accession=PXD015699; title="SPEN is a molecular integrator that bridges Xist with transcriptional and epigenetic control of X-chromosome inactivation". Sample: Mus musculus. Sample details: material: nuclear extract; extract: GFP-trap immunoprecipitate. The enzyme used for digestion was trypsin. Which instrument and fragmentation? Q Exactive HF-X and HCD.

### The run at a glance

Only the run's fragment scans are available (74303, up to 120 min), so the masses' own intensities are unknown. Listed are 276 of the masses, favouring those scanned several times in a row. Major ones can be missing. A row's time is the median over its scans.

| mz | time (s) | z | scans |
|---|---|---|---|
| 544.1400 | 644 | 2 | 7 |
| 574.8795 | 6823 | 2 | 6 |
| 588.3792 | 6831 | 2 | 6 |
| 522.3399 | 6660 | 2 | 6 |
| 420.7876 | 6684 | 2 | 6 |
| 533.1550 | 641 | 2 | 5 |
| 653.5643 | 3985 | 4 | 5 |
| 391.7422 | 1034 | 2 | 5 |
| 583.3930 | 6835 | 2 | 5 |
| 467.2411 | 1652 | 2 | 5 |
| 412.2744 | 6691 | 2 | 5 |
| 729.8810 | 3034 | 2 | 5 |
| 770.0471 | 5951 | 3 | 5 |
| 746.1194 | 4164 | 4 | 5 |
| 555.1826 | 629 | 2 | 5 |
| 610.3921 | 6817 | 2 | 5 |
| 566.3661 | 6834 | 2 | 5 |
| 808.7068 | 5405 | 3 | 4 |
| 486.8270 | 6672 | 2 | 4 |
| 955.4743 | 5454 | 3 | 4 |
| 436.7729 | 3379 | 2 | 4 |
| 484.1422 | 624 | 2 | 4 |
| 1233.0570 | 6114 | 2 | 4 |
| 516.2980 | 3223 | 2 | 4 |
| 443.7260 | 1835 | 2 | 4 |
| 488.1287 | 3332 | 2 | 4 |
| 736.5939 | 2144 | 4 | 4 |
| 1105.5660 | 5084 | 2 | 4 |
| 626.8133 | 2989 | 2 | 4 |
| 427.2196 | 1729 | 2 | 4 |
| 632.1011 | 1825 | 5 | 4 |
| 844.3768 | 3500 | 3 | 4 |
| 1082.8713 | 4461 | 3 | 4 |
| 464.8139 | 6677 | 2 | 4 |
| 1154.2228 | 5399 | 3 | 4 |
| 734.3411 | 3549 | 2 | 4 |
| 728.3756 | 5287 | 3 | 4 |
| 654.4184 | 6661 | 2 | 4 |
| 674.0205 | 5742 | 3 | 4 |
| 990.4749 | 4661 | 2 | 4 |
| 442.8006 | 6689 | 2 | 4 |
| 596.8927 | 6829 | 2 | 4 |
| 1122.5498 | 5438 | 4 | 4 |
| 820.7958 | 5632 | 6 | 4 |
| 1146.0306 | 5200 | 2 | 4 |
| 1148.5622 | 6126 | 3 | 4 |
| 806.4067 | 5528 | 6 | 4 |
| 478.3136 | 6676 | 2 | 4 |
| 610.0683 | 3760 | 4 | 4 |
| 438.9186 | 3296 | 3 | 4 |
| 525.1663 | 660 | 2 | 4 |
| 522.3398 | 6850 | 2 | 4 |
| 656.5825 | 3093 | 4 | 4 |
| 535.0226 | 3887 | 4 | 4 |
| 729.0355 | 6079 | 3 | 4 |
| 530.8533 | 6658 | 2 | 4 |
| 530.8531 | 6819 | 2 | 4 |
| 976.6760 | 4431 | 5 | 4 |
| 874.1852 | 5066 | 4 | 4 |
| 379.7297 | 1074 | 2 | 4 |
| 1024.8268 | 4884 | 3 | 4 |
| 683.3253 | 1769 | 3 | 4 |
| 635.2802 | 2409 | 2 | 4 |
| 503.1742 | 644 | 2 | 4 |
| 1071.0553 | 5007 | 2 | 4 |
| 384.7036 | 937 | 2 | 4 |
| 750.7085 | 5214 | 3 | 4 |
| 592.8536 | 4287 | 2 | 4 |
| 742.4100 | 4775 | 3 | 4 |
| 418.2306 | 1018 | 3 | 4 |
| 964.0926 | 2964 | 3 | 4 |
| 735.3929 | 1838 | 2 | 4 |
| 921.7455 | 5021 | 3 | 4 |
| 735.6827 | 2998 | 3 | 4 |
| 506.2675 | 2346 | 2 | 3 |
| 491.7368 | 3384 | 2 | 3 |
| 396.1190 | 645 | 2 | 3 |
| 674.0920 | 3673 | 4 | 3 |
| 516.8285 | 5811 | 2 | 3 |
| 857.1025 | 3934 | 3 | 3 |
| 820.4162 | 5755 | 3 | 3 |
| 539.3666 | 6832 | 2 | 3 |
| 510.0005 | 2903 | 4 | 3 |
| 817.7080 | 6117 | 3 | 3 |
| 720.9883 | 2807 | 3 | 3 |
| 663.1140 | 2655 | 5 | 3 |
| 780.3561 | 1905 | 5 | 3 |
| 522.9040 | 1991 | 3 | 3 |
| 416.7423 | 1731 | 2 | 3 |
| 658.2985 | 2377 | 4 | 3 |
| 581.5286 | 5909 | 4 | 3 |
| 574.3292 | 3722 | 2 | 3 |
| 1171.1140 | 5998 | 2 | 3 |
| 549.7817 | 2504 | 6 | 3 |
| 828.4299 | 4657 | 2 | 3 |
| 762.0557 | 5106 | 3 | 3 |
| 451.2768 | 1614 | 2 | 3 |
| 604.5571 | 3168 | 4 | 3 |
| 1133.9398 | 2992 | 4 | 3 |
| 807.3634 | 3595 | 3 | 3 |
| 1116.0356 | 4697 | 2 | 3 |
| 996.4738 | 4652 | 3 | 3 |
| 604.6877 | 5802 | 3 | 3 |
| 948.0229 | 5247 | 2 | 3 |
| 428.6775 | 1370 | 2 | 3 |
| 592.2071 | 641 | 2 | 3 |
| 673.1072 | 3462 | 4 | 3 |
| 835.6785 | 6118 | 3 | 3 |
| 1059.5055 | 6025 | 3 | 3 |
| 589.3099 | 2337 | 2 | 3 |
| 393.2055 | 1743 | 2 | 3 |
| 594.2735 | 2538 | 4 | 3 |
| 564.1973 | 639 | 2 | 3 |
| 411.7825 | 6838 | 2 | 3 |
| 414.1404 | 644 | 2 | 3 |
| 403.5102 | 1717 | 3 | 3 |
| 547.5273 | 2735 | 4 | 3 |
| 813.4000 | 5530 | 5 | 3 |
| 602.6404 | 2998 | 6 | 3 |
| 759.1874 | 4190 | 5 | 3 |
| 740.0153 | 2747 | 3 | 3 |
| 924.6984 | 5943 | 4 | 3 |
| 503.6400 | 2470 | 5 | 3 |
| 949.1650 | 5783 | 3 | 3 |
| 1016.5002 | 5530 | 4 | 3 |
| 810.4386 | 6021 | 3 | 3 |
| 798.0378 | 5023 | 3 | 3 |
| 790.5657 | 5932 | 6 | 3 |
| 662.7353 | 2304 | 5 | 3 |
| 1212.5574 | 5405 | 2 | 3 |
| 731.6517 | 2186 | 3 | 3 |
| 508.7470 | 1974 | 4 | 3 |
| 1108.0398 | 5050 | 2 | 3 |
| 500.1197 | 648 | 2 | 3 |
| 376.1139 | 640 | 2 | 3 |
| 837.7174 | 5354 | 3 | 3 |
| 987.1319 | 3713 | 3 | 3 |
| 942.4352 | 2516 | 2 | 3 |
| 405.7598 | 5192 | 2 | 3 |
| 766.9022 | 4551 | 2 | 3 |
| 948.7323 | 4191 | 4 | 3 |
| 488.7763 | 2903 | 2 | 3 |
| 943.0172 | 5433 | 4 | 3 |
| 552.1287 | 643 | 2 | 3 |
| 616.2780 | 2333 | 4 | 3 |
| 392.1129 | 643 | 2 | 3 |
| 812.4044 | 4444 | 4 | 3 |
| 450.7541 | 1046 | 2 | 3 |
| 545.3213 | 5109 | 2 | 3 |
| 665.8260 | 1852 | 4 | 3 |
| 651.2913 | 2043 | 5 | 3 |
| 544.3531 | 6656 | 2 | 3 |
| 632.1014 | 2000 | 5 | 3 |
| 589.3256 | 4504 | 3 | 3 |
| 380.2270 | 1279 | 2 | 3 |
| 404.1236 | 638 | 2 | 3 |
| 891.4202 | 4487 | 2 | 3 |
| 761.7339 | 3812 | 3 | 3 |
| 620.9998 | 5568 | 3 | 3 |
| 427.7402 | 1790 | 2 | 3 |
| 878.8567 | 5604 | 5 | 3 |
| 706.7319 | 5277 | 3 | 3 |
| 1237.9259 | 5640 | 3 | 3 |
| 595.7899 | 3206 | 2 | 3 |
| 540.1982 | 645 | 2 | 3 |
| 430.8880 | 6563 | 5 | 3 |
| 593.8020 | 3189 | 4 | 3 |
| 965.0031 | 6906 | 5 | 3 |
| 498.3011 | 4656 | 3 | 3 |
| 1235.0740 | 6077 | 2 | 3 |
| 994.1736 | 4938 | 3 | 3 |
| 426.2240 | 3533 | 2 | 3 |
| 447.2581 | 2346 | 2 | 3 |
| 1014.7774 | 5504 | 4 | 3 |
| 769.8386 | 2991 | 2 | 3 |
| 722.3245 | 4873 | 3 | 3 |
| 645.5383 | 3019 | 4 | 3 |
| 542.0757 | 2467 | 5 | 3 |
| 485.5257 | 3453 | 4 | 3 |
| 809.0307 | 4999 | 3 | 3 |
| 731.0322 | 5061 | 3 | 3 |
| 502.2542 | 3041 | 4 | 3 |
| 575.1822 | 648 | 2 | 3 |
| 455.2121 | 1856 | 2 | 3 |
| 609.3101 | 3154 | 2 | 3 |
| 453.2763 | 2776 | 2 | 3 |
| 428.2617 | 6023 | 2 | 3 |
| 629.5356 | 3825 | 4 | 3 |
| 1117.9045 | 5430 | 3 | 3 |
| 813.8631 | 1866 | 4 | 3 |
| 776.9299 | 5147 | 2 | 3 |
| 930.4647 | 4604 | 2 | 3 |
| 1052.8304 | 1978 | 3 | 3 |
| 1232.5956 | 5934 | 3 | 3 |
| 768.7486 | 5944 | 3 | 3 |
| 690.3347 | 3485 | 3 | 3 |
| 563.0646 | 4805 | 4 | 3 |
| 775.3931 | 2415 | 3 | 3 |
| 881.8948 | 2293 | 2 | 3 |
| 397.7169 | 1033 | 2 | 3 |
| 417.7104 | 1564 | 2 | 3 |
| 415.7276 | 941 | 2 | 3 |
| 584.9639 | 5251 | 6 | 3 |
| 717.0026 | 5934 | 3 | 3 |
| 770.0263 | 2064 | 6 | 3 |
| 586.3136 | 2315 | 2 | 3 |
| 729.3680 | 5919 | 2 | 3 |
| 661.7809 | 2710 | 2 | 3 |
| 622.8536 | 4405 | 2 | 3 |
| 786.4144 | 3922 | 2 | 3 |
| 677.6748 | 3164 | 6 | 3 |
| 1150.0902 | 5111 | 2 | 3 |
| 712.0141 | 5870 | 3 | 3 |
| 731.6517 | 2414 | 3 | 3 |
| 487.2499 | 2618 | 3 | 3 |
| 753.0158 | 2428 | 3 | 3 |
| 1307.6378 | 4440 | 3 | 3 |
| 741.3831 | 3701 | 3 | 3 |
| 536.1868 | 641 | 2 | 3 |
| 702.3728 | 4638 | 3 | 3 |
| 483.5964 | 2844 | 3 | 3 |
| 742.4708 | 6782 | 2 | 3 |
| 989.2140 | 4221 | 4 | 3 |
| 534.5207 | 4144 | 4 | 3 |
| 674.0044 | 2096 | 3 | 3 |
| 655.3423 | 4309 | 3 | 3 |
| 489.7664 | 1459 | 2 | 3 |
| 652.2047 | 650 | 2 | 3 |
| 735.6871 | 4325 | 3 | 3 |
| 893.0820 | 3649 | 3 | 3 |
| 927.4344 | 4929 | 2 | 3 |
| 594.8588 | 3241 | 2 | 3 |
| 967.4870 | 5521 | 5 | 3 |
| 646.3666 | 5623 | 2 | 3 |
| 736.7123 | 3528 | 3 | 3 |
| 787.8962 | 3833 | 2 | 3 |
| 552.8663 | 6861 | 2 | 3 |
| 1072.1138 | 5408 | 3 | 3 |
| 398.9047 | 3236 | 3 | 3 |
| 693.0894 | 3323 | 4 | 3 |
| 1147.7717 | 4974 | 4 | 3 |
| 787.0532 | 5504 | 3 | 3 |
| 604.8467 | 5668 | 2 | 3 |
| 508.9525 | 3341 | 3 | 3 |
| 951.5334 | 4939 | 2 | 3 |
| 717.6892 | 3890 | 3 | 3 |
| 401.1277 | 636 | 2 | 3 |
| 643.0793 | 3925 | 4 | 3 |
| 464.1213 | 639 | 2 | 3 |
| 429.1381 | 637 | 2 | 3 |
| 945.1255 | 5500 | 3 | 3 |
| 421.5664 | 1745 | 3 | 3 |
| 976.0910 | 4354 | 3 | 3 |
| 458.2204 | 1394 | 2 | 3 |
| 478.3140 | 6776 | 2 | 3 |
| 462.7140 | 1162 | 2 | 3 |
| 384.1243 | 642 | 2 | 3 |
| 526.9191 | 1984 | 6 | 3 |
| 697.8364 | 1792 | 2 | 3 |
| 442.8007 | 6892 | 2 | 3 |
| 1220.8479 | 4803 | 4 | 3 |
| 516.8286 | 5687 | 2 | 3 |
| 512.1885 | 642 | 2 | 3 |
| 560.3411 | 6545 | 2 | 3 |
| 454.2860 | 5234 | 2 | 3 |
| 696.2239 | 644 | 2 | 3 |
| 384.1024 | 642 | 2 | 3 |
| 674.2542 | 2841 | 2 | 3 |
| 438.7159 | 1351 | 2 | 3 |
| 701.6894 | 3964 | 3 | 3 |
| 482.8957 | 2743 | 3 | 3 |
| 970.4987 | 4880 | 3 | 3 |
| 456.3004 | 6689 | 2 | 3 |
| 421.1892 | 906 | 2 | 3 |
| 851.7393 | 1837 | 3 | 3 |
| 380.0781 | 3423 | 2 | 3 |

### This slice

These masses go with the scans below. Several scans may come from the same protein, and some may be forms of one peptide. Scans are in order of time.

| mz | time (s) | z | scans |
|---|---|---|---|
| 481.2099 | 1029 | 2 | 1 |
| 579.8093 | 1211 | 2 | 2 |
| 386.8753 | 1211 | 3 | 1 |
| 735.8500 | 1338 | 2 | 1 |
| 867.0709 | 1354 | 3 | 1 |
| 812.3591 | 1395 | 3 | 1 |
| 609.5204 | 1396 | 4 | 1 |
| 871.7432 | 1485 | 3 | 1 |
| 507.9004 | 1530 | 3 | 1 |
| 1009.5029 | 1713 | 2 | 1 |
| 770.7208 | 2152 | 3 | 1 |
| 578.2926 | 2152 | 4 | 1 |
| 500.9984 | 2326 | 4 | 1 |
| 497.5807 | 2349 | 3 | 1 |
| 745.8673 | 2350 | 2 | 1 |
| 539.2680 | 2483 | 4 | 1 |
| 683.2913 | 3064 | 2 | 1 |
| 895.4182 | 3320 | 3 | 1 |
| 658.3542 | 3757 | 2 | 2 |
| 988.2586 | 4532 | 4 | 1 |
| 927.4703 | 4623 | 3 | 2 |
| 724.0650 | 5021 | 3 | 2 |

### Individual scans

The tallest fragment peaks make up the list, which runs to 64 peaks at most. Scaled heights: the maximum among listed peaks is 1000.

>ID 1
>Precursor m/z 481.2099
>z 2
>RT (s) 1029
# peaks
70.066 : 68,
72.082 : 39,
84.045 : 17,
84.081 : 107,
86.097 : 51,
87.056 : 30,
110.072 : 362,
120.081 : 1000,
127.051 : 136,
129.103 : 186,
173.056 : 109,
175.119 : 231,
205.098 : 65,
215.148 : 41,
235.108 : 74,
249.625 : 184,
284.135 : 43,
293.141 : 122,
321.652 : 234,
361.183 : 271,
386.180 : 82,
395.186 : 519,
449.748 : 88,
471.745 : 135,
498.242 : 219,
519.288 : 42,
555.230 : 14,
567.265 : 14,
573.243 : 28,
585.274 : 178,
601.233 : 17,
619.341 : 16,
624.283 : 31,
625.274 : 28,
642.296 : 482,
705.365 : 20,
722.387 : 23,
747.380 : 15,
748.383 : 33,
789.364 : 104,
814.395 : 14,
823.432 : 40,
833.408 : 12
Interpreted peaks:
y1 +R	175.119
y3 +GE	361.183
y4 +H	498.242
y4 2+	249.625
y5 +S	585.274
y5 2+	293.141
y6 +G	642.296
y6 2+	321.652
y7 +F	789.364
y7 2+	395.186
b2 +GD	173.056
b6	601.233
y5-H2O	567.265
y5-H2O 2+	284.135
y6-H2O	624.283
y6-NH3	625.274
y7-H2O 2+	386.180
a6	573.243
internal-FG	205.098
imm(E-H2O)	84.045
imm(H)	110.072
imm(F)	120.081
Top hit: GDFGSHGER (confident, 99%)

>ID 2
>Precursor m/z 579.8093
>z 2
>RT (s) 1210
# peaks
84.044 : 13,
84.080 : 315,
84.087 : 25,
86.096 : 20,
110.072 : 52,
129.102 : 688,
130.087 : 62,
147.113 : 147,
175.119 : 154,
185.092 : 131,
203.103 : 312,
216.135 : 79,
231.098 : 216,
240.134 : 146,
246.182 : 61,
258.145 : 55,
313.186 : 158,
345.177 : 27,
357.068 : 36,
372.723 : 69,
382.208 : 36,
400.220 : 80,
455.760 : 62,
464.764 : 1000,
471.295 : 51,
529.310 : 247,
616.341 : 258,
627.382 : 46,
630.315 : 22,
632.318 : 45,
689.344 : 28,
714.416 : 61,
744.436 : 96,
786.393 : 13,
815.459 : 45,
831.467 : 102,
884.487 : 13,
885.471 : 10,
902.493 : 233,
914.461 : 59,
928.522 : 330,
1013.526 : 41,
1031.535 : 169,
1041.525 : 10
Interpreted peaks:
y1 +R	175.119
y5	529.310
y6 +S	616.341
y7 +K	744.436
y7 2+	372.723
y8 +S	831.467
y9 +P	928.522
y9 2+	464.764
b2 +TE	231.098
b6	630.315
y9-H2O 2+	455.760
a2	203.103
internal-PS	185.092
internal-SK	216.135
internal-GSL-H2O	240.134
internal-GSL	258.145
internal-PSK	313.186
internal-PSKS	400.220
imm(E-H2O)	84.044
imm(K-NH3)	84.080
imm(L/I)	86.096
Top hit: TEPSKSPGSLR (confident, 99%)

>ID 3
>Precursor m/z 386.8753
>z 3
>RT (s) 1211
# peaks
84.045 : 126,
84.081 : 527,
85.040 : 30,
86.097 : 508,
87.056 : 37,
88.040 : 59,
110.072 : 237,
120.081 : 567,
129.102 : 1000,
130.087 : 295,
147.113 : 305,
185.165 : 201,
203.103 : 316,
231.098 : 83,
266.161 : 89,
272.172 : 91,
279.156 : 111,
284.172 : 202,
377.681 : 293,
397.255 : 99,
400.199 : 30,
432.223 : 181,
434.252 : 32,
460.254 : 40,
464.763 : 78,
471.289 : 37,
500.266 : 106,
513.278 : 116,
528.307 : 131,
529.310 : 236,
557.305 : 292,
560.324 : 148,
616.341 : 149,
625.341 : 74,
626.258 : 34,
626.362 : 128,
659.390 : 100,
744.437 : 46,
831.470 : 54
The same neutral mass as scan 2, at another charge and at about the same time. Recurring here: that scan's b2, y5, y6, y7, y8 and y9 2+.
Interpreted peaks:
y5	529.310
y6 +S	616.341
y7 +K	744.437
y8 +S	831.470
y9 2+ +P	464.763
b2 +TE	231.098
a2	203.103
imm(E-H2O)	84.045
imm(K-NH3)	84.081
imm(L/I)	86.097
Top hit: TEPSKSPGSLR (confident, 99%)

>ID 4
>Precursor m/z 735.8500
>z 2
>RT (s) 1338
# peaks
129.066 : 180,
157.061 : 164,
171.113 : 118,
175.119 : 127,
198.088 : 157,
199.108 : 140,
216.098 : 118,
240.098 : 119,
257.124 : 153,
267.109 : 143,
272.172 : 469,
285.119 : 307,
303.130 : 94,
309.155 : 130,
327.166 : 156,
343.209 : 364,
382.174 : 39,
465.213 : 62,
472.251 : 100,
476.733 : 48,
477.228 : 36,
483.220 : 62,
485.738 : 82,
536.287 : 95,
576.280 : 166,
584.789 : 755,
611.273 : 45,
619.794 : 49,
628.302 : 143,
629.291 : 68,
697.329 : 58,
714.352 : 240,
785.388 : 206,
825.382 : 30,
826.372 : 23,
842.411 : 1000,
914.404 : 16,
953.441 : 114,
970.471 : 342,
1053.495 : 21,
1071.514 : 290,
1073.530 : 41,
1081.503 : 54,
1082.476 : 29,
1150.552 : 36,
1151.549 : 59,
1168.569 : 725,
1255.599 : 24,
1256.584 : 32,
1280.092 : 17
Interpreted peaks:
y1 +R	175.119
y2 +P	272.172
y3 +A	343.209
y4 +E	472.251
y6 +QN	714.352
y7 +A	785.388
y8 +G	842.411
y9 +Q	970.471
y9 2+	485.738
y10 +T	1071.514
y11 +P	1168.569
y11 2+	584.789
y12 +S	1255.599
y12 2+	628.302
b2 +AG	129.066
b3 +S	216.098
b4 +S	303.130
b7 +PTQ	629.291
y6-NH3	697.329
y8-NH3	825.382
y9-NH3	953.441
y9-H2O 2+	476.733
y9-NH3 2+	477.228
y11-H2O	1150.552
y11-NH3	1151.549
y11-NH3 2+	576.280
y12-NH3 2+	619.794
b3-H2O	198.088
b4-H2O	285.119
b5-H2O	382.174
b6-H2O	483.220
b7-H2O	611.273
internal-PT-CO	171.113
internal-PT	199.108
internal-QGA	257.124
internal-PTQ-H2O	309.155
internal-PTQ	327.166
Top hit: AGSSPTQGAQNEAPR (confident, 99%)

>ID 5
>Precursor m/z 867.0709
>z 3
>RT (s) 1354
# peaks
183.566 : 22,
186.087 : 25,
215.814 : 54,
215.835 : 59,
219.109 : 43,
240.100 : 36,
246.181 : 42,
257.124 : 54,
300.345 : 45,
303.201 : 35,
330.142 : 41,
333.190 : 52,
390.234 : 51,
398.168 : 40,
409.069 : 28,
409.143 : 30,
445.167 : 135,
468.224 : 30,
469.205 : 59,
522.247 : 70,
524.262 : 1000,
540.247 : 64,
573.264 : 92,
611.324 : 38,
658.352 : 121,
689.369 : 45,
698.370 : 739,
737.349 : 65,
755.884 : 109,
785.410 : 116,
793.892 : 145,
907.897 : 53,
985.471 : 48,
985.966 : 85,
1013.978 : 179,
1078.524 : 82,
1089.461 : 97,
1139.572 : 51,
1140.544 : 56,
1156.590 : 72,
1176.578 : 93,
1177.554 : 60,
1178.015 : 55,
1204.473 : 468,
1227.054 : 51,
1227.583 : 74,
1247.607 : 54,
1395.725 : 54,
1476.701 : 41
Interpreted peaks:
y2 +VK	246.181
y3 +G	303.201
y4 +S	390.234
y8	785.410
y11 +SQR	1156.590
y14 +PAA	1395.725
y14 2+	698.370
y15 2+ +D	755.884
y19 2+	985.471
y20 2+ +G	1013.978
b4	330.142
b5 +D	445.167
b6 +K	573.264
b11	1089.461
b12 +D	1204.473
b18 2+	907.897
b25 2+	1227.054
y11-NH3	1139.572
y14-H2O 2+	689.369
internal-GQ	186.087
internal-PAASQR	611.324
y19 2+ iso1	985.966
Top hit: SGGQDKGSQEDDPAASQRPPSNSGVK (fairly confident, 90%)

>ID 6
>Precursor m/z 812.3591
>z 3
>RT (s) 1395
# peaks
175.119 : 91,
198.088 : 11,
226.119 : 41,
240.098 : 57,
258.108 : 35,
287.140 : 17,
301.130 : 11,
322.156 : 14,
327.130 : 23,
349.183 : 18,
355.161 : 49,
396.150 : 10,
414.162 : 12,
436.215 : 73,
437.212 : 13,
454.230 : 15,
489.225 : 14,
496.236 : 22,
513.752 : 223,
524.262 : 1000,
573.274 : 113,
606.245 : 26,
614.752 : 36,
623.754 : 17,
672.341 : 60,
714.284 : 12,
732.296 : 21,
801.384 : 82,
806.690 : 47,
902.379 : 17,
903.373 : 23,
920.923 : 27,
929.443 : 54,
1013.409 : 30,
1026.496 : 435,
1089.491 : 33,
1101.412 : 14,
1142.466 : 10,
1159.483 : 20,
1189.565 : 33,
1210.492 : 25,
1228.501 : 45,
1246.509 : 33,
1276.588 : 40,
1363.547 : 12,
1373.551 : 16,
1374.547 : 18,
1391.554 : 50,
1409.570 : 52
Interpreted peaks:
y1 +R	175.119
y3 +SS	349.183
y4 +S	436.215
y5 +H	573.274
y5 2+	287.140
y6 +V	672.341
y7 +E	801.384
y8 +Q	929.443
y9 +P	1026.496
y9 2+	513.752
y10 +Y	1189.565
y11 +S	1276.588
y16 2+	920.923
y19 2+ +SSY	1089.491
b2 +EQ	258.108
b6	732.296
b10	1159.483
b11 +S	1246.509
b11 2+	623.754
b12 +Y	1409.570
b2-H2O	240.098
b3-H2O	327.130
b4-H2O	414.162
b6-H2O	714.284
b9-H2O	1013.409
b11-H2O	1228.501
b11-H2O 2+	614.752
b12-H2O	1391.554
prec-NH3 3+	806.690
internal-PQ	226.119
internal-YH	301.130
internal-PQE	355.161
internal-PQEV	454.230
Top hit: EQSSYHGNQQSYPQEVHSSSR (confident, 99%)

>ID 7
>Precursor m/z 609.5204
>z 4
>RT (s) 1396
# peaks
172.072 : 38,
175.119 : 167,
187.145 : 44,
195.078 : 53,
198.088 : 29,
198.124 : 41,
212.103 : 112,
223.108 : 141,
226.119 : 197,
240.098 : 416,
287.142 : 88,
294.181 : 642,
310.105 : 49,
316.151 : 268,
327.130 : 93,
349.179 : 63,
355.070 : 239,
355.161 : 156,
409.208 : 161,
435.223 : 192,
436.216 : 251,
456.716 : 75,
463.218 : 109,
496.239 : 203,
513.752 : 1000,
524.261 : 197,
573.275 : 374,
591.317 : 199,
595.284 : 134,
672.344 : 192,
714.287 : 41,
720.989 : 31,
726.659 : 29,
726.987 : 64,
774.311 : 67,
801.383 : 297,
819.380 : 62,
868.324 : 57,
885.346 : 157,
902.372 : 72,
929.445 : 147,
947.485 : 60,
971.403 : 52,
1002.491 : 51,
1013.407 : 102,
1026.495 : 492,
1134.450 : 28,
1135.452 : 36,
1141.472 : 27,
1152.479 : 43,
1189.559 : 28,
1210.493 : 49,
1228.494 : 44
Same neutral mass as scan 6, at another charge and at about the same time. Recurring here: scan 6's y5, y5 2+, y6, y7, y8, y9, y9 2+ and y10.
Interpreted peaks:
y1 +R	175.119
y3 +SS	349.179
y4 +S	436.216
y5 +H	573.275
y5 2+	287.142
y6 +V	672.344
y7 +E	801.383
y8 +Q	929.445
y9 +P	1026.495
y9 2+	513.752
y10 +Y	1189.559
y10 2+	595.284
y19 3+	726.659
y8-NH3 2+	456.716
b2-H2O	240.098
b3-H2O	327.130
b6-H2O	714.287
b8-H2O	885.346
b9-H2O	1013.407
b10-H2O	1141.472
b11-H2O	1228.494
internal-GN	172.072
internal-PQ-CO	198.124
internal-PQ	226.119
internal-PQE	355.161
y19 3+ iso1	726.987
Top hit: EQSSYHGNQQSYPQEVHSSSR (confident, 99%)

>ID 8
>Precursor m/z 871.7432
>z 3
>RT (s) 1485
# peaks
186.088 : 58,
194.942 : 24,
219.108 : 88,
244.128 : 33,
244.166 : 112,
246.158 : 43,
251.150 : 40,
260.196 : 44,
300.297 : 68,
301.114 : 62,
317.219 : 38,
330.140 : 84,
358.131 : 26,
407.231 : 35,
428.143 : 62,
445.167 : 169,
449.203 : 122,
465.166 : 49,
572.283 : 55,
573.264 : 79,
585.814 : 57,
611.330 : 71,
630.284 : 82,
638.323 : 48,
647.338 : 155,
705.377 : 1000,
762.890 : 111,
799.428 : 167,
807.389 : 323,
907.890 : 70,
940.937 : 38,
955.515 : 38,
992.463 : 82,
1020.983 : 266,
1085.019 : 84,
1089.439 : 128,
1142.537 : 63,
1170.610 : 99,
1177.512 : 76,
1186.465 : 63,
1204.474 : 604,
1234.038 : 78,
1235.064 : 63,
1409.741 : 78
Interpreted peaks: -
Top hit: none found

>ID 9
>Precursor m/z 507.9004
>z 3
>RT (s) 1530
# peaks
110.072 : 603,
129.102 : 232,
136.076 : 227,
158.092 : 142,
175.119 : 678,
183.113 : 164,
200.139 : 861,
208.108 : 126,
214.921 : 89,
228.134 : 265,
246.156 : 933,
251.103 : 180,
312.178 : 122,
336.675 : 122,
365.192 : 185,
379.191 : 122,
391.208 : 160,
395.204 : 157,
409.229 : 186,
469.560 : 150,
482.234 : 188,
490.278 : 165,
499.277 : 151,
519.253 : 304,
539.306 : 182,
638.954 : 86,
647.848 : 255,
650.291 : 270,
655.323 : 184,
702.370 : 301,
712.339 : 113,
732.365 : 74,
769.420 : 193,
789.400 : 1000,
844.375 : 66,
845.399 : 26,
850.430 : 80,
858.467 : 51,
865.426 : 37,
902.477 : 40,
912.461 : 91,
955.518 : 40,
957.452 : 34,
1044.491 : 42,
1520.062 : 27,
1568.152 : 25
Interpreted peaks:
y1 +R	175.119
y2 +A	246.156
y5 +GTD	519.253
y6 +M	650.291
y8 +GH	844.375
y9 +L	957.452
y10 +S	1044.491
y14 3+	469.560
y1-NH3	158.092
internal-HSLG	395.204
imm(H)	110.072
Top hit: DPGAHSLGHMGTDAR (confident, 99%)

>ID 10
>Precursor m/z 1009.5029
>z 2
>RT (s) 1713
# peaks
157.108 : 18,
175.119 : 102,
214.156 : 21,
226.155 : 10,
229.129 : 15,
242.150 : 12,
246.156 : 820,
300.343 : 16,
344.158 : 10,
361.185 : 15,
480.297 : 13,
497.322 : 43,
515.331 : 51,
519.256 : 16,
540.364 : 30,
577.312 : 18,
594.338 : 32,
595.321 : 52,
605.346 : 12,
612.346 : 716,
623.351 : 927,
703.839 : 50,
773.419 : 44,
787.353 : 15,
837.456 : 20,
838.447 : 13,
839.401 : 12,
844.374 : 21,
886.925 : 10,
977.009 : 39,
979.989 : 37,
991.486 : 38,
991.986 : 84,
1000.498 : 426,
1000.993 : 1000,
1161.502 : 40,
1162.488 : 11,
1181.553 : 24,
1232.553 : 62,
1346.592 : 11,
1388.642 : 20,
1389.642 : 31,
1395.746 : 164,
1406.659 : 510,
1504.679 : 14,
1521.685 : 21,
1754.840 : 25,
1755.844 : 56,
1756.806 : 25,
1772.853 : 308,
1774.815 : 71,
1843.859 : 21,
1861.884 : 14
Against scan 9, this peptide measures about 496.31 Da heavier. Shared peaks include scan 9's y1, y2, y5 and y8.
Interpreted peaks:
y1 +R	175.119
y2 +A	246.156
y3 +D	361.185
y5 +GT	519.256
y7 +HM	787.353
y8 +G	844.374
y11 +HSL	1181.553
y14 +PGA	1406.659
y14 2+	703.839
y15 +D	1521.685
y16 2+ +R	839.401
b2 +QI	242.150
b4 +VR	497.322
b5 +D	612.346
b8 +PGA	837.456
b17	1772.853
b17 2+	886.925
y1-H2O	157.108
y2-NH3	229.129
y3-NH3	344.158
y14-H2O	1388.642
y14-NH3	1389.642
y15-NH3	1504.679
b4-NH3	480.297
b5-H2O	594.338
b5-NH3	595.321
b17-H2O	1754.840
b17-NH3	1755.844
a2	214.156
prec-H2O 2+	1000.498
prec-NH3 2+	1000.993
Top hit: QIVRDPGAHSLGHMGTDAR (confident, 99%)

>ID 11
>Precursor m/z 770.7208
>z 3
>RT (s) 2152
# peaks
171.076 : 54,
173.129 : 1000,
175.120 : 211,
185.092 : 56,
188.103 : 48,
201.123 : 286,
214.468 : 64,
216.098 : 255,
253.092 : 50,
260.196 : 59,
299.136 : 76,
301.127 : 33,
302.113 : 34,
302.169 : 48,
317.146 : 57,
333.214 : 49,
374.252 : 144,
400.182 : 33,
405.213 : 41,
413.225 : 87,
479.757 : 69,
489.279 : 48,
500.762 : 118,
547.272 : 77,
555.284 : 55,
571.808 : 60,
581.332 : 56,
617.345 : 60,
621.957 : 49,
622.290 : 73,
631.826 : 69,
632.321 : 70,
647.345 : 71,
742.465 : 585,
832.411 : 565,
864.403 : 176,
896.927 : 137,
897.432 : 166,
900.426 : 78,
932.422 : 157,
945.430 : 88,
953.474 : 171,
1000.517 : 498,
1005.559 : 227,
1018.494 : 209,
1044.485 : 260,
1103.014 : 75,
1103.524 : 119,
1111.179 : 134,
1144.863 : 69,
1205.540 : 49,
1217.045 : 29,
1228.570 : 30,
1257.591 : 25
Interpreted peaks:
y1 +R	175.120
y9 2+	479.757
y16 2+	832.411
y17 2+ +E	896.927
y18 2+ +I	953.474
b3 +KFE	405.213
b5 +IE	647.345
y17 2+ iso1	897.432
Top hit: KFEIEPPSSAHEPGGSLSERR (fairly confident, 90%)

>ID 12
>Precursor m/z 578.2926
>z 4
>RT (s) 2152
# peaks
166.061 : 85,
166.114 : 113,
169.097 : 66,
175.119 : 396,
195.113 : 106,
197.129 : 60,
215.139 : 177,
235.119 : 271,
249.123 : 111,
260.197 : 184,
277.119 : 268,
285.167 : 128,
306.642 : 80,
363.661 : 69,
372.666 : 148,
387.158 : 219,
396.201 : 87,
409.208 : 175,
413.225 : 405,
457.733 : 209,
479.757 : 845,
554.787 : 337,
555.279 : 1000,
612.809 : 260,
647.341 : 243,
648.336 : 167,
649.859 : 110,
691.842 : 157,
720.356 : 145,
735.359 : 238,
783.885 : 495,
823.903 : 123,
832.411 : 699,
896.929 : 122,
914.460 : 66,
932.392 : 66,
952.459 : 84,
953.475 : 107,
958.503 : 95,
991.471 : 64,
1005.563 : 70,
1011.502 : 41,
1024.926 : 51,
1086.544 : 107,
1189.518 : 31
Same neutral mass as scan 11, in a different charge state and at about the same time. Recurring here: that scan's b5, y1, y9 2+, y16 2+, y17 2+ and y18 2+.
Interpreted peaks:
y1 +R	175.119
y2 2+ +R	166.114
y9	958.503
y9 2+	479.757
y11 2+ +HE	612.809
y13 2+ +SA	691.842
y14 2+ +S	735.359
y15 2+ +P	783.885
y16 2+ +P	832.411
y16 3+	555.279
y17 2+ +E	896.929
y18 2+ +I	953.475
b5	647.341
b10	1086.544
y16-NH3 2+	823.903
internal-PP	195.113
internal-FE-CO	249.123
internal-FE	277.119
Top hit: KFEIEPPSSAHEPGGSLSERR (confident, 99%)

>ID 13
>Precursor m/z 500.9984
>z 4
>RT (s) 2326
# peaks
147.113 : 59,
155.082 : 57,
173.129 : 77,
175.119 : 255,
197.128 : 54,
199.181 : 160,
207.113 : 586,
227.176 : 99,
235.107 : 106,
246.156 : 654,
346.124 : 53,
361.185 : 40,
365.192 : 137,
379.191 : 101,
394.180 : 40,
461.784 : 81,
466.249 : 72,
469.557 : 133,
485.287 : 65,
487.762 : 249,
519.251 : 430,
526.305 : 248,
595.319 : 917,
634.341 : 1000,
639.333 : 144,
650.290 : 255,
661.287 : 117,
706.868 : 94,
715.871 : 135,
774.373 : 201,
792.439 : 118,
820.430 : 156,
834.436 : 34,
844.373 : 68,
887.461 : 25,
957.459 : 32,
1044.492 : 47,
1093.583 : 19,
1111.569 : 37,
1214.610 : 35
Relative to scan 10, this peptide measures about 17.03 Da lighter. Shared peaks include scan 10's y1, y2, y3, y5 and y8. Shifted by that mass: that scan's b5 to 595.319, b8 to 820.430.
Interpreted peaks:
y1 +R	175.119
y2 +A	246.156
y3 +D	361.185
y5 +GT	519.251
y6 +M	650.290
y7 2+ +H	394.180
y8 +G	844.373
y9 +L	957.459
y10 +S	1044.492
y14 3+	469.557
b5	595.319
b8 +PGA	820.430
b2-H2O	207.113
a2	197.128
a8	792.439
internal-PG	155.082
Top hit: [Gln->pyro-Glu]-QIVRDPGAHSLGHMGTDAR (confident, 99%)

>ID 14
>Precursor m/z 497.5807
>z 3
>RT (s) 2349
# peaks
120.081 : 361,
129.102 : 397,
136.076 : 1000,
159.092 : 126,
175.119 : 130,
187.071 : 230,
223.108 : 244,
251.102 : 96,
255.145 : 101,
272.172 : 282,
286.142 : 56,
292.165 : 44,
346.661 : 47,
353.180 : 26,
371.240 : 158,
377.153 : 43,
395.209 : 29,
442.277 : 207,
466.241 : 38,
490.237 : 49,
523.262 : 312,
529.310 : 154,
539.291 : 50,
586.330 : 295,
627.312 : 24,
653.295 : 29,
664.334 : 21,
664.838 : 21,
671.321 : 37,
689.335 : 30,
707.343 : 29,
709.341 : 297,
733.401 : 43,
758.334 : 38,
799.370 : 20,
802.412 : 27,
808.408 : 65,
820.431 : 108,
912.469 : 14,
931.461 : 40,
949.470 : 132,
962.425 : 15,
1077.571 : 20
Interpreted peaks:
y1 +R	175.119
y2 +P	272.172
y3 +V	371.240
y4 +A	442.277
y5 +S	529.310
y6 +G	586.330
y7 +F	733.401
y8 +S	820.431
y9 +E	949.470
y10 +K	1077.571
y10 2+	539.291
y12 2+ +SY	664.334
b2 +YS	251.102
b6	758.334
b8 +FG	962.425
y2-NH3	255.145
y9-H2O	931.461
b5-H2O	653.295
a2	223.108
internal-YK	292.165
imm(F)	120.081
imm(Y)	136.076
y12 2+ iso1	664.838
Top hit: YSYKESFGSAVPR (confident, 99%)
Likely co-fragmented peptide: GEVWGAGYR, charge 2, m/z 497.74; its peaks: b2 187.071, b3 286.142, y4 466.241, y5 523.262, y6 709.341, y7 808.408

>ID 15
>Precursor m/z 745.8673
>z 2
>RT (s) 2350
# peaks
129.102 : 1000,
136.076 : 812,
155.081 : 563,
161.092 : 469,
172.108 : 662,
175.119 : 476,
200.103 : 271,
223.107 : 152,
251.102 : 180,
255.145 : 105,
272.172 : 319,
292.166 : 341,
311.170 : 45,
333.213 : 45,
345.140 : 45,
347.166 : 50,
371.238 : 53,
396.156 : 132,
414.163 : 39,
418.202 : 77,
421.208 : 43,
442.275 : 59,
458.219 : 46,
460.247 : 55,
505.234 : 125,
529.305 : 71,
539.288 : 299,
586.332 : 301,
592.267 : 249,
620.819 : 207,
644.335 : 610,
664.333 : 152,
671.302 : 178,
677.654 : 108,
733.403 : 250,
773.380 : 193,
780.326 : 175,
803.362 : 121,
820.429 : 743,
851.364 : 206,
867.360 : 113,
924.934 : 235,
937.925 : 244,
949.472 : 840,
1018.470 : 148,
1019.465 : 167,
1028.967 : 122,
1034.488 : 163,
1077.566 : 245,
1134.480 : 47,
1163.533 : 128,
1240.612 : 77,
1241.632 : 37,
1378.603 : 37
Same neutral mass as scan 14, in a different charge state and at about the same time. Shared peaks include scan 14's y5, y6, y7, y8, y9, y10, y10 2+ and y12 2+.
Interpreted peaks:
y1 +R	175.119
y2 +P	272.172
y3 +V	371.238
y4 +A	442.275
y5 +S	529.305
y6 +G	586.332
y7 +F	733.403
y8 +S	820.429
y9 +E	949.472
y10 +K	1077.566
y10 2+	539.288
y11 2+ +Y	620.819
y12 2+ +S	664.333
b2 +YS	251.102
b3 +Y	414.163
b5 +KE	671.302
y2-NH3	255.145
b3-H2O	396.156
a2	223.107
internal-YK	292.166
internal-YKE	421.208
imm(Y)	136.076
Top hit: YSYKESFGSAVPR (confident, 99%)

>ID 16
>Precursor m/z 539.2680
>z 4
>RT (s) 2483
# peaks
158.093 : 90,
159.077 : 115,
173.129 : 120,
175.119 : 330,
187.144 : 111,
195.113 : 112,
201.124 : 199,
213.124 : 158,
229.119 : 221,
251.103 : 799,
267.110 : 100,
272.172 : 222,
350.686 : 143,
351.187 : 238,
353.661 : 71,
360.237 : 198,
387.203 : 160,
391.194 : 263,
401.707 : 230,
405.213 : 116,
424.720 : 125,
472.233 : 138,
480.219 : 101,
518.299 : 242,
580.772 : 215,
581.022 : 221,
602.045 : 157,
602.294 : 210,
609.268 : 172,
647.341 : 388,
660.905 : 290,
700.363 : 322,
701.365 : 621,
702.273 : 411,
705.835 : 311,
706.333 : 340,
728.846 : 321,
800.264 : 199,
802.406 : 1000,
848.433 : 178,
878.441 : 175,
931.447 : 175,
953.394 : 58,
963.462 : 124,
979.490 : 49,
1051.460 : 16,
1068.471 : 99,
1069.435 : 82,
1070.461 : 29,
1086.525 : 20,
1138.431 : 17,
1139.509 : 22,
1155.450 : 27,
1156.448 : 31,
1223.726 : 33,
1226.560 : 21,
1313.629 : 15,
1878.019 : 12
Relative to scan 11, this peptide measures about 156.10 Da lighter. Shared peaks include that scan's b3, b5 and y1. Moved by the same mass, divided by the ion's charge: scan 11's y9 2+ to 401.707 (y8 2+ here).
Interpreted peaks:
y1 +R	175.119
y3 +SE	391.194
y8	802.406
y8 2+	401.707
y9 +E	931.447
y14 2+	705.835
b3 +KFE	405.213
b4 +I	518.299
b5 +E	647.341
y1-NH3	158.093
b3-H2O	387.203
internal-PSSAH	480.219
y14 2+ iso1	706.333
Top hit: KFEIEPPSSAHEPGGSLSER (confident, 99%)

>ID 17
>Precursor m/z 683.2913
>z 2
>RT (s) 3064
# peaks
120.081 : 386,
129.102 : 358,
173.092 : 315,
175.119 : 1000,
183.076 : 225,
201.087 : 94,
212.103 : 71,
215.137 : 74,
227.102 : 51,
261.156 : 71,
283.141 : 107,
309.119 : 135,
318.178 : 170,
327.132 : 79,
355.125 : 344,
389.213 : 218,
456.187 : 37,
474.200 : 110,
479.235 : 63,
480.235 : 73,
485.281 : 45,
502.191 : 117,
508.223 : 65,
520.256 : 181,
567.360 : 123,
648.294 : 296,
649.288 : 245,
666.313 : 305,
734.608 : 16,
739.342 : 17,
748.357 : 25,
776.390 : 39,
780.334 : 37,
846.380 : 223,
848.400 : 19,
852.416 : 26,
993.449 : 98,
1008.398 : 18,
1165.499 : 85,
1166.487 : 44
Interpreted peaks:
y2 +NK	261.156
y3 +G	318.178
y4 +A	389.213
y5 +M	520.256
y7 +YY	846.380
y8 +F	993.449
y10 +GD	1165.499
b2 +EA	201.087
y1-H2O	129.102
b2-H2O	183.076
b4-H2O	355.125
b5-H2O	502.191
a2	173.092
internal-YY	327.132
internal-FYY	474.200
imm(F)	120.081
Top hit: EAGDFYYMAGNK (confident, 99%)

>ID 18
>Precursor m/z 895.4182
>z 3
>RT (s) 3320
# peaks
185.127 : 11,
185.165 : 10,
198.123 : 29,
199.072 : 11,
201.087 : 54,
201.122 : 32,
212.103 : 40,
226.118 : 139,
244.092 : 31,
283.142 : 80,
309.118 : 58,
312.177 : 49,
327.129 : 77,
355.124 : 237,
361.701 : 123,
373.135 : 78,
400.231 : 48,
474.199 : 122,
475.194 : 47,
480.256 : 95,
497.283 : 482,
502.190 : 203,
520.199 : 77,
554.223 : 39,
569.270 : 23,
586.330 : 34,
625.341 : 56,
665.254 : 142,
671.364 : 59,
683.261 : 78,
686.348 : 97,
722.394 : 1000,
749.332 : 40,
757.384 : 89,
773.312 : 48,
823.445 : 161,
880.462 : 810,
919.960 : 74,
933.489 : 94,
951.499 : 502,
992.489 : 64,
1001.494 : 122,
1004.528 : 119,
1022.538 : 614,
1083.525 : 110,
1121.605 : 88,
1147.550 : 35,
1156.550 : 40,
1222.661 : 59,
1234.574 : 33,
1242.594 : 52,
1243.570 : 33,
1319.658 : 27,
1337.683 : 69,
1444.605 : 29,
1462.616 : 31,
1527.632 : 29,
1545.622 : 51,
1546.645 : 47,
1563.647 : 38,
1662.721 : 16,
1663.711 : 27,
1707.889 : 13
Interpreted peaks:
y3 +PQR	400.231
y4 +P	497.283
y5 +Q	625.341
y6 +P	722.394
y6 2+	361.701
y7 +T	823.445
y8 +G	880.462
y9 +A	951.499
y10 +A	1022.538
y11 +V	1121.605
y12 +T	1222.661
y13 +D	1337.683
y17	1707.889
y18 2+ +M	919.960
y19 2+ +Y	1001.494
y21 2+ +FY	1156.550
y23 2+ +GD	1242.594
b2 +EA	201.087
b4 +GD	373.135
b5 +F	520.199
b6 +Y	683.261
b14	1563.647
b15 +V	1662.721
y4-NH3	480.256
y9-H2O	933.489
y10-H2O	1004.528
y13-H2O	1319.658
y19-H2O 2+	992.489
y21-H2O 2+	1147.550
b4-H2O	355.124
b5-H2O	502.190
b6-H2O	665.254
b14-H2O	1545.622
b14-H2O 2+	773.312
internal-PQ-CO	198.123
internal-TV	201.122
internal-PQ	226.118
internal-AGD	244.092
internal-FYY	474.199
b15 iso1	1663.711
Top hit: EAGDFYYMAGNKDTVAAGTPQPPQR (confident, 99%)

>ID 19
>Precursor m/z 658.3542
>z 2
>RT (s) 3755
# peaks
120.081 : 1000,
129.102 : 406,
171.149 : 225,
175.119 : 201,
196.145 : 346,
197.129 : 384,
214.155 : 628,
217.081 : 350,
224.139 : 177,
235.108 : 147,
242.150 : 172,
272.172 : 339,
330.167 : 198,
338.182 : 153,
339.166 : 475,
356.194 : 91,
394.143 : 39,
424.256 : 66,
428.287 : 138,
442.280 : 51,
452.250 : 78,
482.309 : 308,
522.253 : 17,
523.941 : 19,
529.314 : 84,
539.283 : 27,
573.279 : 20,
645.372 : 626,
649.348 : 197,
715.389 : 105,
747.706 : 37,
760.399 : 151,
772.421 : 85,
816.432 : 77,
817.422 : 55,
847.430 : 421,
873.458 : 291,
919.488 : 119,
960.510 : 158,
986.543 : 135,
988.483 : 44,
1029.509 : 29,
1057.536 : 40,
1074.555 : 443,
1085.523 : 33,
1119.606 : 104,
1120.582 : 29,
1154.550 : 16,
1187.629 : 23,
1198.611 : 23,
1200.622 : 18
Interpreted peaks:
y1 +R	175.119
y2 +P	272.172
y4 +PI	482.309
y5 +Y	645.372
y6 +D	760.399
y7 +S	847.430
y8 +L	960.510
y9 +N	1074.555
b2 +QI	242.150
b3 +N	356.194
y9-NH3	1057.536
b2-H2O	224.139
b3-H2O	338.182
b3-NH3	339.166
b4-NH3	452.250
b5-NH3	539.283
a2	214.155
prec-H2O 2+	649.348
Top hit: QINLSDYPIPR (confident, 99%)

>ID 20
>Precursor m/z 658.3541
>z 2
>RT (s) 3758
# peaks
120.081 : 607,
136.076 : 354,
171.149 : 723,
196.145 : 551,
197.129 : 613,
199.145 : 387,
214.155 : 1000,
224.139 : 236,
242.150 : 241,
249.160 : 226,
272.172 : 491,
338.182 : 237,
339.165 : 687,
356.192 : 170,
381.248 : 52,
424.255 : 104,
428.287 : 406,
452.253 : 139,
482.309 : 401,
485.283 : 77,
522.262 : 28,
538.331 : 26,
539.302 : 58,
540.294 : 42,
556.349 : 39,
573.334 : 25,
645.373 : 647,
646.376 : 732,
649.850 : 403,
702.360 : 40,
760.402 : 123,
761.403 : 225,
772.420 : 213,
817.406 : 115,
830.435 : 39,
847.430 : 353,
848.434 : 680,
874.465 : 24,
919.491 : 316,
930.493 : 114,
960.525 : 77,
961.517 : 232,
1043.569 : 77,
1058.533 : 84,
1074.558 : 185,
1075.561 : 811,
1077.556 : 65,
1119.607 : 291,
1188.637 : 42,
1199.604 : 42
Same precursor as scan 19 and at about the same time. The peaks in common include that scan's b3, y2, y4, y5, y6, y7, y8 and y9.
Interpreted peaks:
y2 +PR	272.172
y4 +PI	482.309
y5 +Y	645.373
y6 +D	760.402
y7 +S	847.430
y8 +L	960.525
y9 +N	1074.558
b2 +QI	242.150
b3 +N	356.192
b2-H2O	224.139
b3-H2O	338.182
b3-NH3	339.165
b4-NH3	452.253
a2	214.155
imm(Y)	136.076
Top hit: QINLSDYPIPR (confident, 99%)

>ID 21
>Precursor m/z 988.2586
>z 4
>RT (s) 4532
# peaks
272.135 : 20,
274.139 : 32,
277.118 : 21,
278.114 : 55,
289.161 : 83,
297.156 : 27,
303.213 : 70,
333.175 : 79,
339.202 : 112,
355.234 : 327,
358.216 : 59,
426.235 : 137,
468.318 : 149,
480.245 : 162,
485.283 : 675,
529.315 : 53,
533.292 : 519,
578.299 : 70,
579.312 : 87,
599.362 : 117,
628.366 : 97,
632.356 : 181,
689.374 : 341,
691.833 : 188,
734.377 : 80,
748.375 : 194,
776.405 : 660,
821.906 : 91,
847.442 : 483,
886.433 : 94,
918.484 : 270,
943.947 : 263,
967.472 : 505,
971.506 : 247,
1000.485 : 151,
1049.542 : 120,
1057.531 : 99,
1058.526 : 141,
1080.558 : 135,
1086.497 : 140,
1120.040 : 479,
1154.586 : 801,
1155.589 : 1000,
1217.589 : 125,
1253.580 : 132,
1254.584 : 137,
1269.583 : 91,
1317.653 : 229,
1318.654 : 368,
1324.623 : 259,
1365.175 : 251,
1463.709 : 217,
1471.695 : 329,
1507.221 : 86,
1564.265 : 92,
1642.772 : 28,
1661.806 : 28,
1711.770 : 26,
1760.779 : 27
Interpreted peaks:
y2 +KR	303.213
y4 +PE	529.315
y5 +V	628.366
y20 2+	1049.542
y28 2+	1463.709
y29 2+ +S	1507.221
b3 +ILQ	355.234
b4 +L	468.318
b5 +M	599.362
b25 2+	1317.653
b32 2+	1661.806
Top hit: ILQLMPQLSPTPSMMPSPNSHAAGFKGFGLEGVPEKR (fairly confident, 90%)

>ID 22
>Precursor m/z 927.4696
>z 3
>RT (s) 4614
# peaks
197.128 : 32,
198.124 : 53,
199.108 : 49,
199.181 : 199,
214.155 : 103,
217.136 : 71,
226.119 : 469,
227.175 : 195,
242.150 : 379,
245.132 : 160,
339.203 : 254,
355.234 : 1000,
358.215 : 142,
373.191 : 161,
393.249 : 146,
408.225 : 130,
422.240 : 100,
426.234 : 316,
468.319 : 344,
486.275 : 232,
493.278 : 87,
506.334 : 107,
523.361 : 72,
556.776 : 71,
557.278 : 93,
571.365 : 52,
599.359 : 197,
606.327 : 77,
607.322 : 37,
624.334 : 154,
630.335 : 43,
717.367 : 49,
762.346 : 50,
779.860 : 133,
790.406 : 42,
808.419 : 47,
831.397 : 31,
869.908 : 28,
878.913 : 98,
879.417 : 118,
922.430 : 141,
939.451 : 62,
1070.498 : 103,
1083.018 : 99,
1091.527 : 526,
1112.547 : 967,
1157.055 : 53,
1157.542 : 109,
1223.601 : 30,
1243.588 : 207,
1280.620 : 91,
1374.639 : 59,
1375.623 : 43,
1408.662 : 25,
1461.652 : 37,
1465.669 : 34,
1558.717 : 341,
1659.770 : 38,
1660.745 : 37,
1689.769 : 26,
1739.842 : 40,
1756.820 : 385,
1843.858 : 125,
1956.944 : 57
Against scan 21, this peptide measures about 1169.62 Da lighter. Recurring here: that scan's b3, b4 and b5. Shifted by that mass, divided by the ion's charge: scan 21's y28 2+ to 878.913 (y17 2+ here), y29 2+ to 922.430 (y18 2+ here).
Interpreted peaks:
y4	422.240
y5 +A	493.278
y6 +H	630.335
y7 +S	717.367
y11	1112.547
y11 2+	556.776
y12 +M	1243.588
y13 +M	1374.639
y14 +S	1461.652
y15 +P	1558.717
y15 2+	779.860
y16 +T	1659.770
y17 +P	1756.820
y17 2+	878.913
y18 +S	1843.858
y18 2+	922.430
y19 +L	1956.944
y21 2+ +PQ	1091.527
y22 2+ +M	1157.055
b2 +IL	227.175
b3 +Q	355.234
b4 +L	468.319
b5 +M	599.359
y17-H2O 2+	869.908
y21-NH3 2+	1083.018
a2	199.181
a5	571.365
internal-PQ-CO	198.124
internal-PT	199.108
internal-LQ-CO	214.155
internal-LM-CO	217.136
internal-PQ	226.119
internal-LQ	242.150
internal-LM	245.132
internal-PQL	339.203
internal-QLM	373.191
internal-PQLS	426.234
internal-LQLM	486.275
internal-PQLSPT	624.334
y11 2+ iso1	557.278
y17 2+ iso1	879.417
Top hit: ILQLMPQLSPTPSMMPSPNSHAAGFK (confident, 99%)

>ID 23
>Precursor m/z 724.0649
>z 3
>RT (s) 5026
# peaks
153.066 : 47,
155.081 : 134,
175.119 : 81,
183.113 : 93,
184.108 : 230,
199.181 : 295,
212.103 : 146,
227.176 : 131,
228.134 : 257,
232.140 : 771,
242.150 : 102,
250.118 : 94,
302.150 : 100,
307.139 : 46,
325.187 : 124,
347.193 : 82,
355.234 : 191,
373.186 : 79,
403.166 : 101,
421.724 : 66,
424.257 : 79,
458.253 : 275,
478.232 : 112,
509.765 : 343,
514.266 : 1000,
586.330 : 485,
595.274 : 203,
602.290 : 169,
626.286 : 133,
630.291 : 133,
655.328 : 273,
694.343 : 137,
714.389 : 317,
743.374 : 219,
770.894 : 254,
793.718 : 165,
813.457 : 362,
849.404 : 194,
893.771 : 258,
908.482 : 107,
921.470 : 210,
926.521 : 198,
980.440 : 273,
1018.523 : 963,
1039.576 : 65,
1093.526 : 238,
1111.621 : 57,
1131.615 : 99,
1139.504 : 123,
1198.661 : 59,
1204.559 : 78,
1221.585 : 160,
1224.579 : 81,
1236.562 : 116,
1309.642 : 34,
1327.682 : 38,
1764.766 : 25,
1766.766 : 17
Interpreted peaks:
y5	595.274
y6 +V	694.343
y9 +GGL	921.470
y10 +P	1018.523
y10 2+	509.765
y11 +L	1131.615
b2 +LN	228.134
b3 +P	325.187
b10	1039.576
b9-H2O	908.482
internal-PGG	212.103
internal-PGGLV	424.257
Top hit: LNPSLSQSVILPGGLVSMETK (fairly confident, 90%)

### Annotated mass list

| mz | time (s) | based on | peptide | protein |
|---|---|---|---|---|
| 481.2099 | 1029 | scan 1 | GDFGSHGER | Tcf20 |
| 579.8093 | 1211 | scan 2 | TEPSKSPGSLR | Tcf20 |
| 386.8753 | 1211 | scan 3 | TEPSKSPGSLR | Tcf20 |
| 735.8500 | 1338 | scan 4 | AGSSPTQGAQNEAPR | Tcf20 |
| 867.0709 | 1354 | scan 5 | SGGQDKGSQEDDPAASQRPPSNSGVK | Tcf20 |
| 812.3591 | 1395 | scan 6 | EQSSYHGNQQSYPQEVHSSSR | Tcf20 |
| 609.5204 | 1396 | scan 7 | EQSSYHGNQQSYPQEVHSSSR | Tcf20 |
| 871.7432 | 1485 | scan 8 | not assigned | - |
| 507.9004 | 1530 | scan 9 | DPGAHSLGHMGTDAR | Tcf20 |
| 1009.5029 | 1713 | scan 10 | QIVRDPGAHSLGHMGTDAR | Tcf20 |
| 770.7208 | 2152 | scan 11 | KFEIEPPSSAHEPGGSLSERR | Tcf20 |
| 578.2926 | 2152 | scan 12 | KFEIEPPSSAHEPGGSLSERR | Tcf20 |
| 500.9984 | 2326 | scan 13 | [Gln->pyro-Glu]-QIVRDPGAHSLGHMGTDAR | Tcf20 |
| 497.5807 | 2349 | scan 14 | YSYKESFGSAVPR | Tcf20 |
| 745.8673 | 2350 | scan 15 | YSYKESFGSAVPR | Tcf20 |
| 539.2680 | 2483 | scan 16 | KFEIEPPSSAHEPGGSLSER | Tcf20 |
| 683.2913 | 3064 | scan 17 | EAGDFYYMAGNK | Tcf20 |
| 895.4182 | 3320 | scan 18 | EAGDFYYMAGNKDTVAAGTPQPPQR | Tcf20 |
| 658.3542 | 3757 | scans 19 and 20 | QINLSDYPIPR | Tcf20 |
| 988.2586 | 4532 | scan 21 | ILQLMPQLSPTPSMMPSPNSHAAGFKGFGLEGVPEKR | Tcf20 |
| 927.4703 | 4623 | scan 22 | ILQLMPQLSPTPSMMPSPNSHAAGFK | Tcf20 |
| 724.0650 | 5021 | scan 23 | LNPSLSQSVILPGGLVSMETK | Tcf20 |

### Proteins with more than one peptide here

- Scans 1, 2, 3, 4, 5, 6, 7, 9, 10, 11, 12, 13, 14, 15, 16, 17, 18, 19, 20, 21, 22 and 23: 16 peptides of Transcription factor 20 (Tcf20, Q9EPQ8). These scans cover residues 6-26, 84-108, 439-475, 585-599, 649-674, 725-748, 763-771, 862-893, 904-922 and 929-949 of its 1987 residues.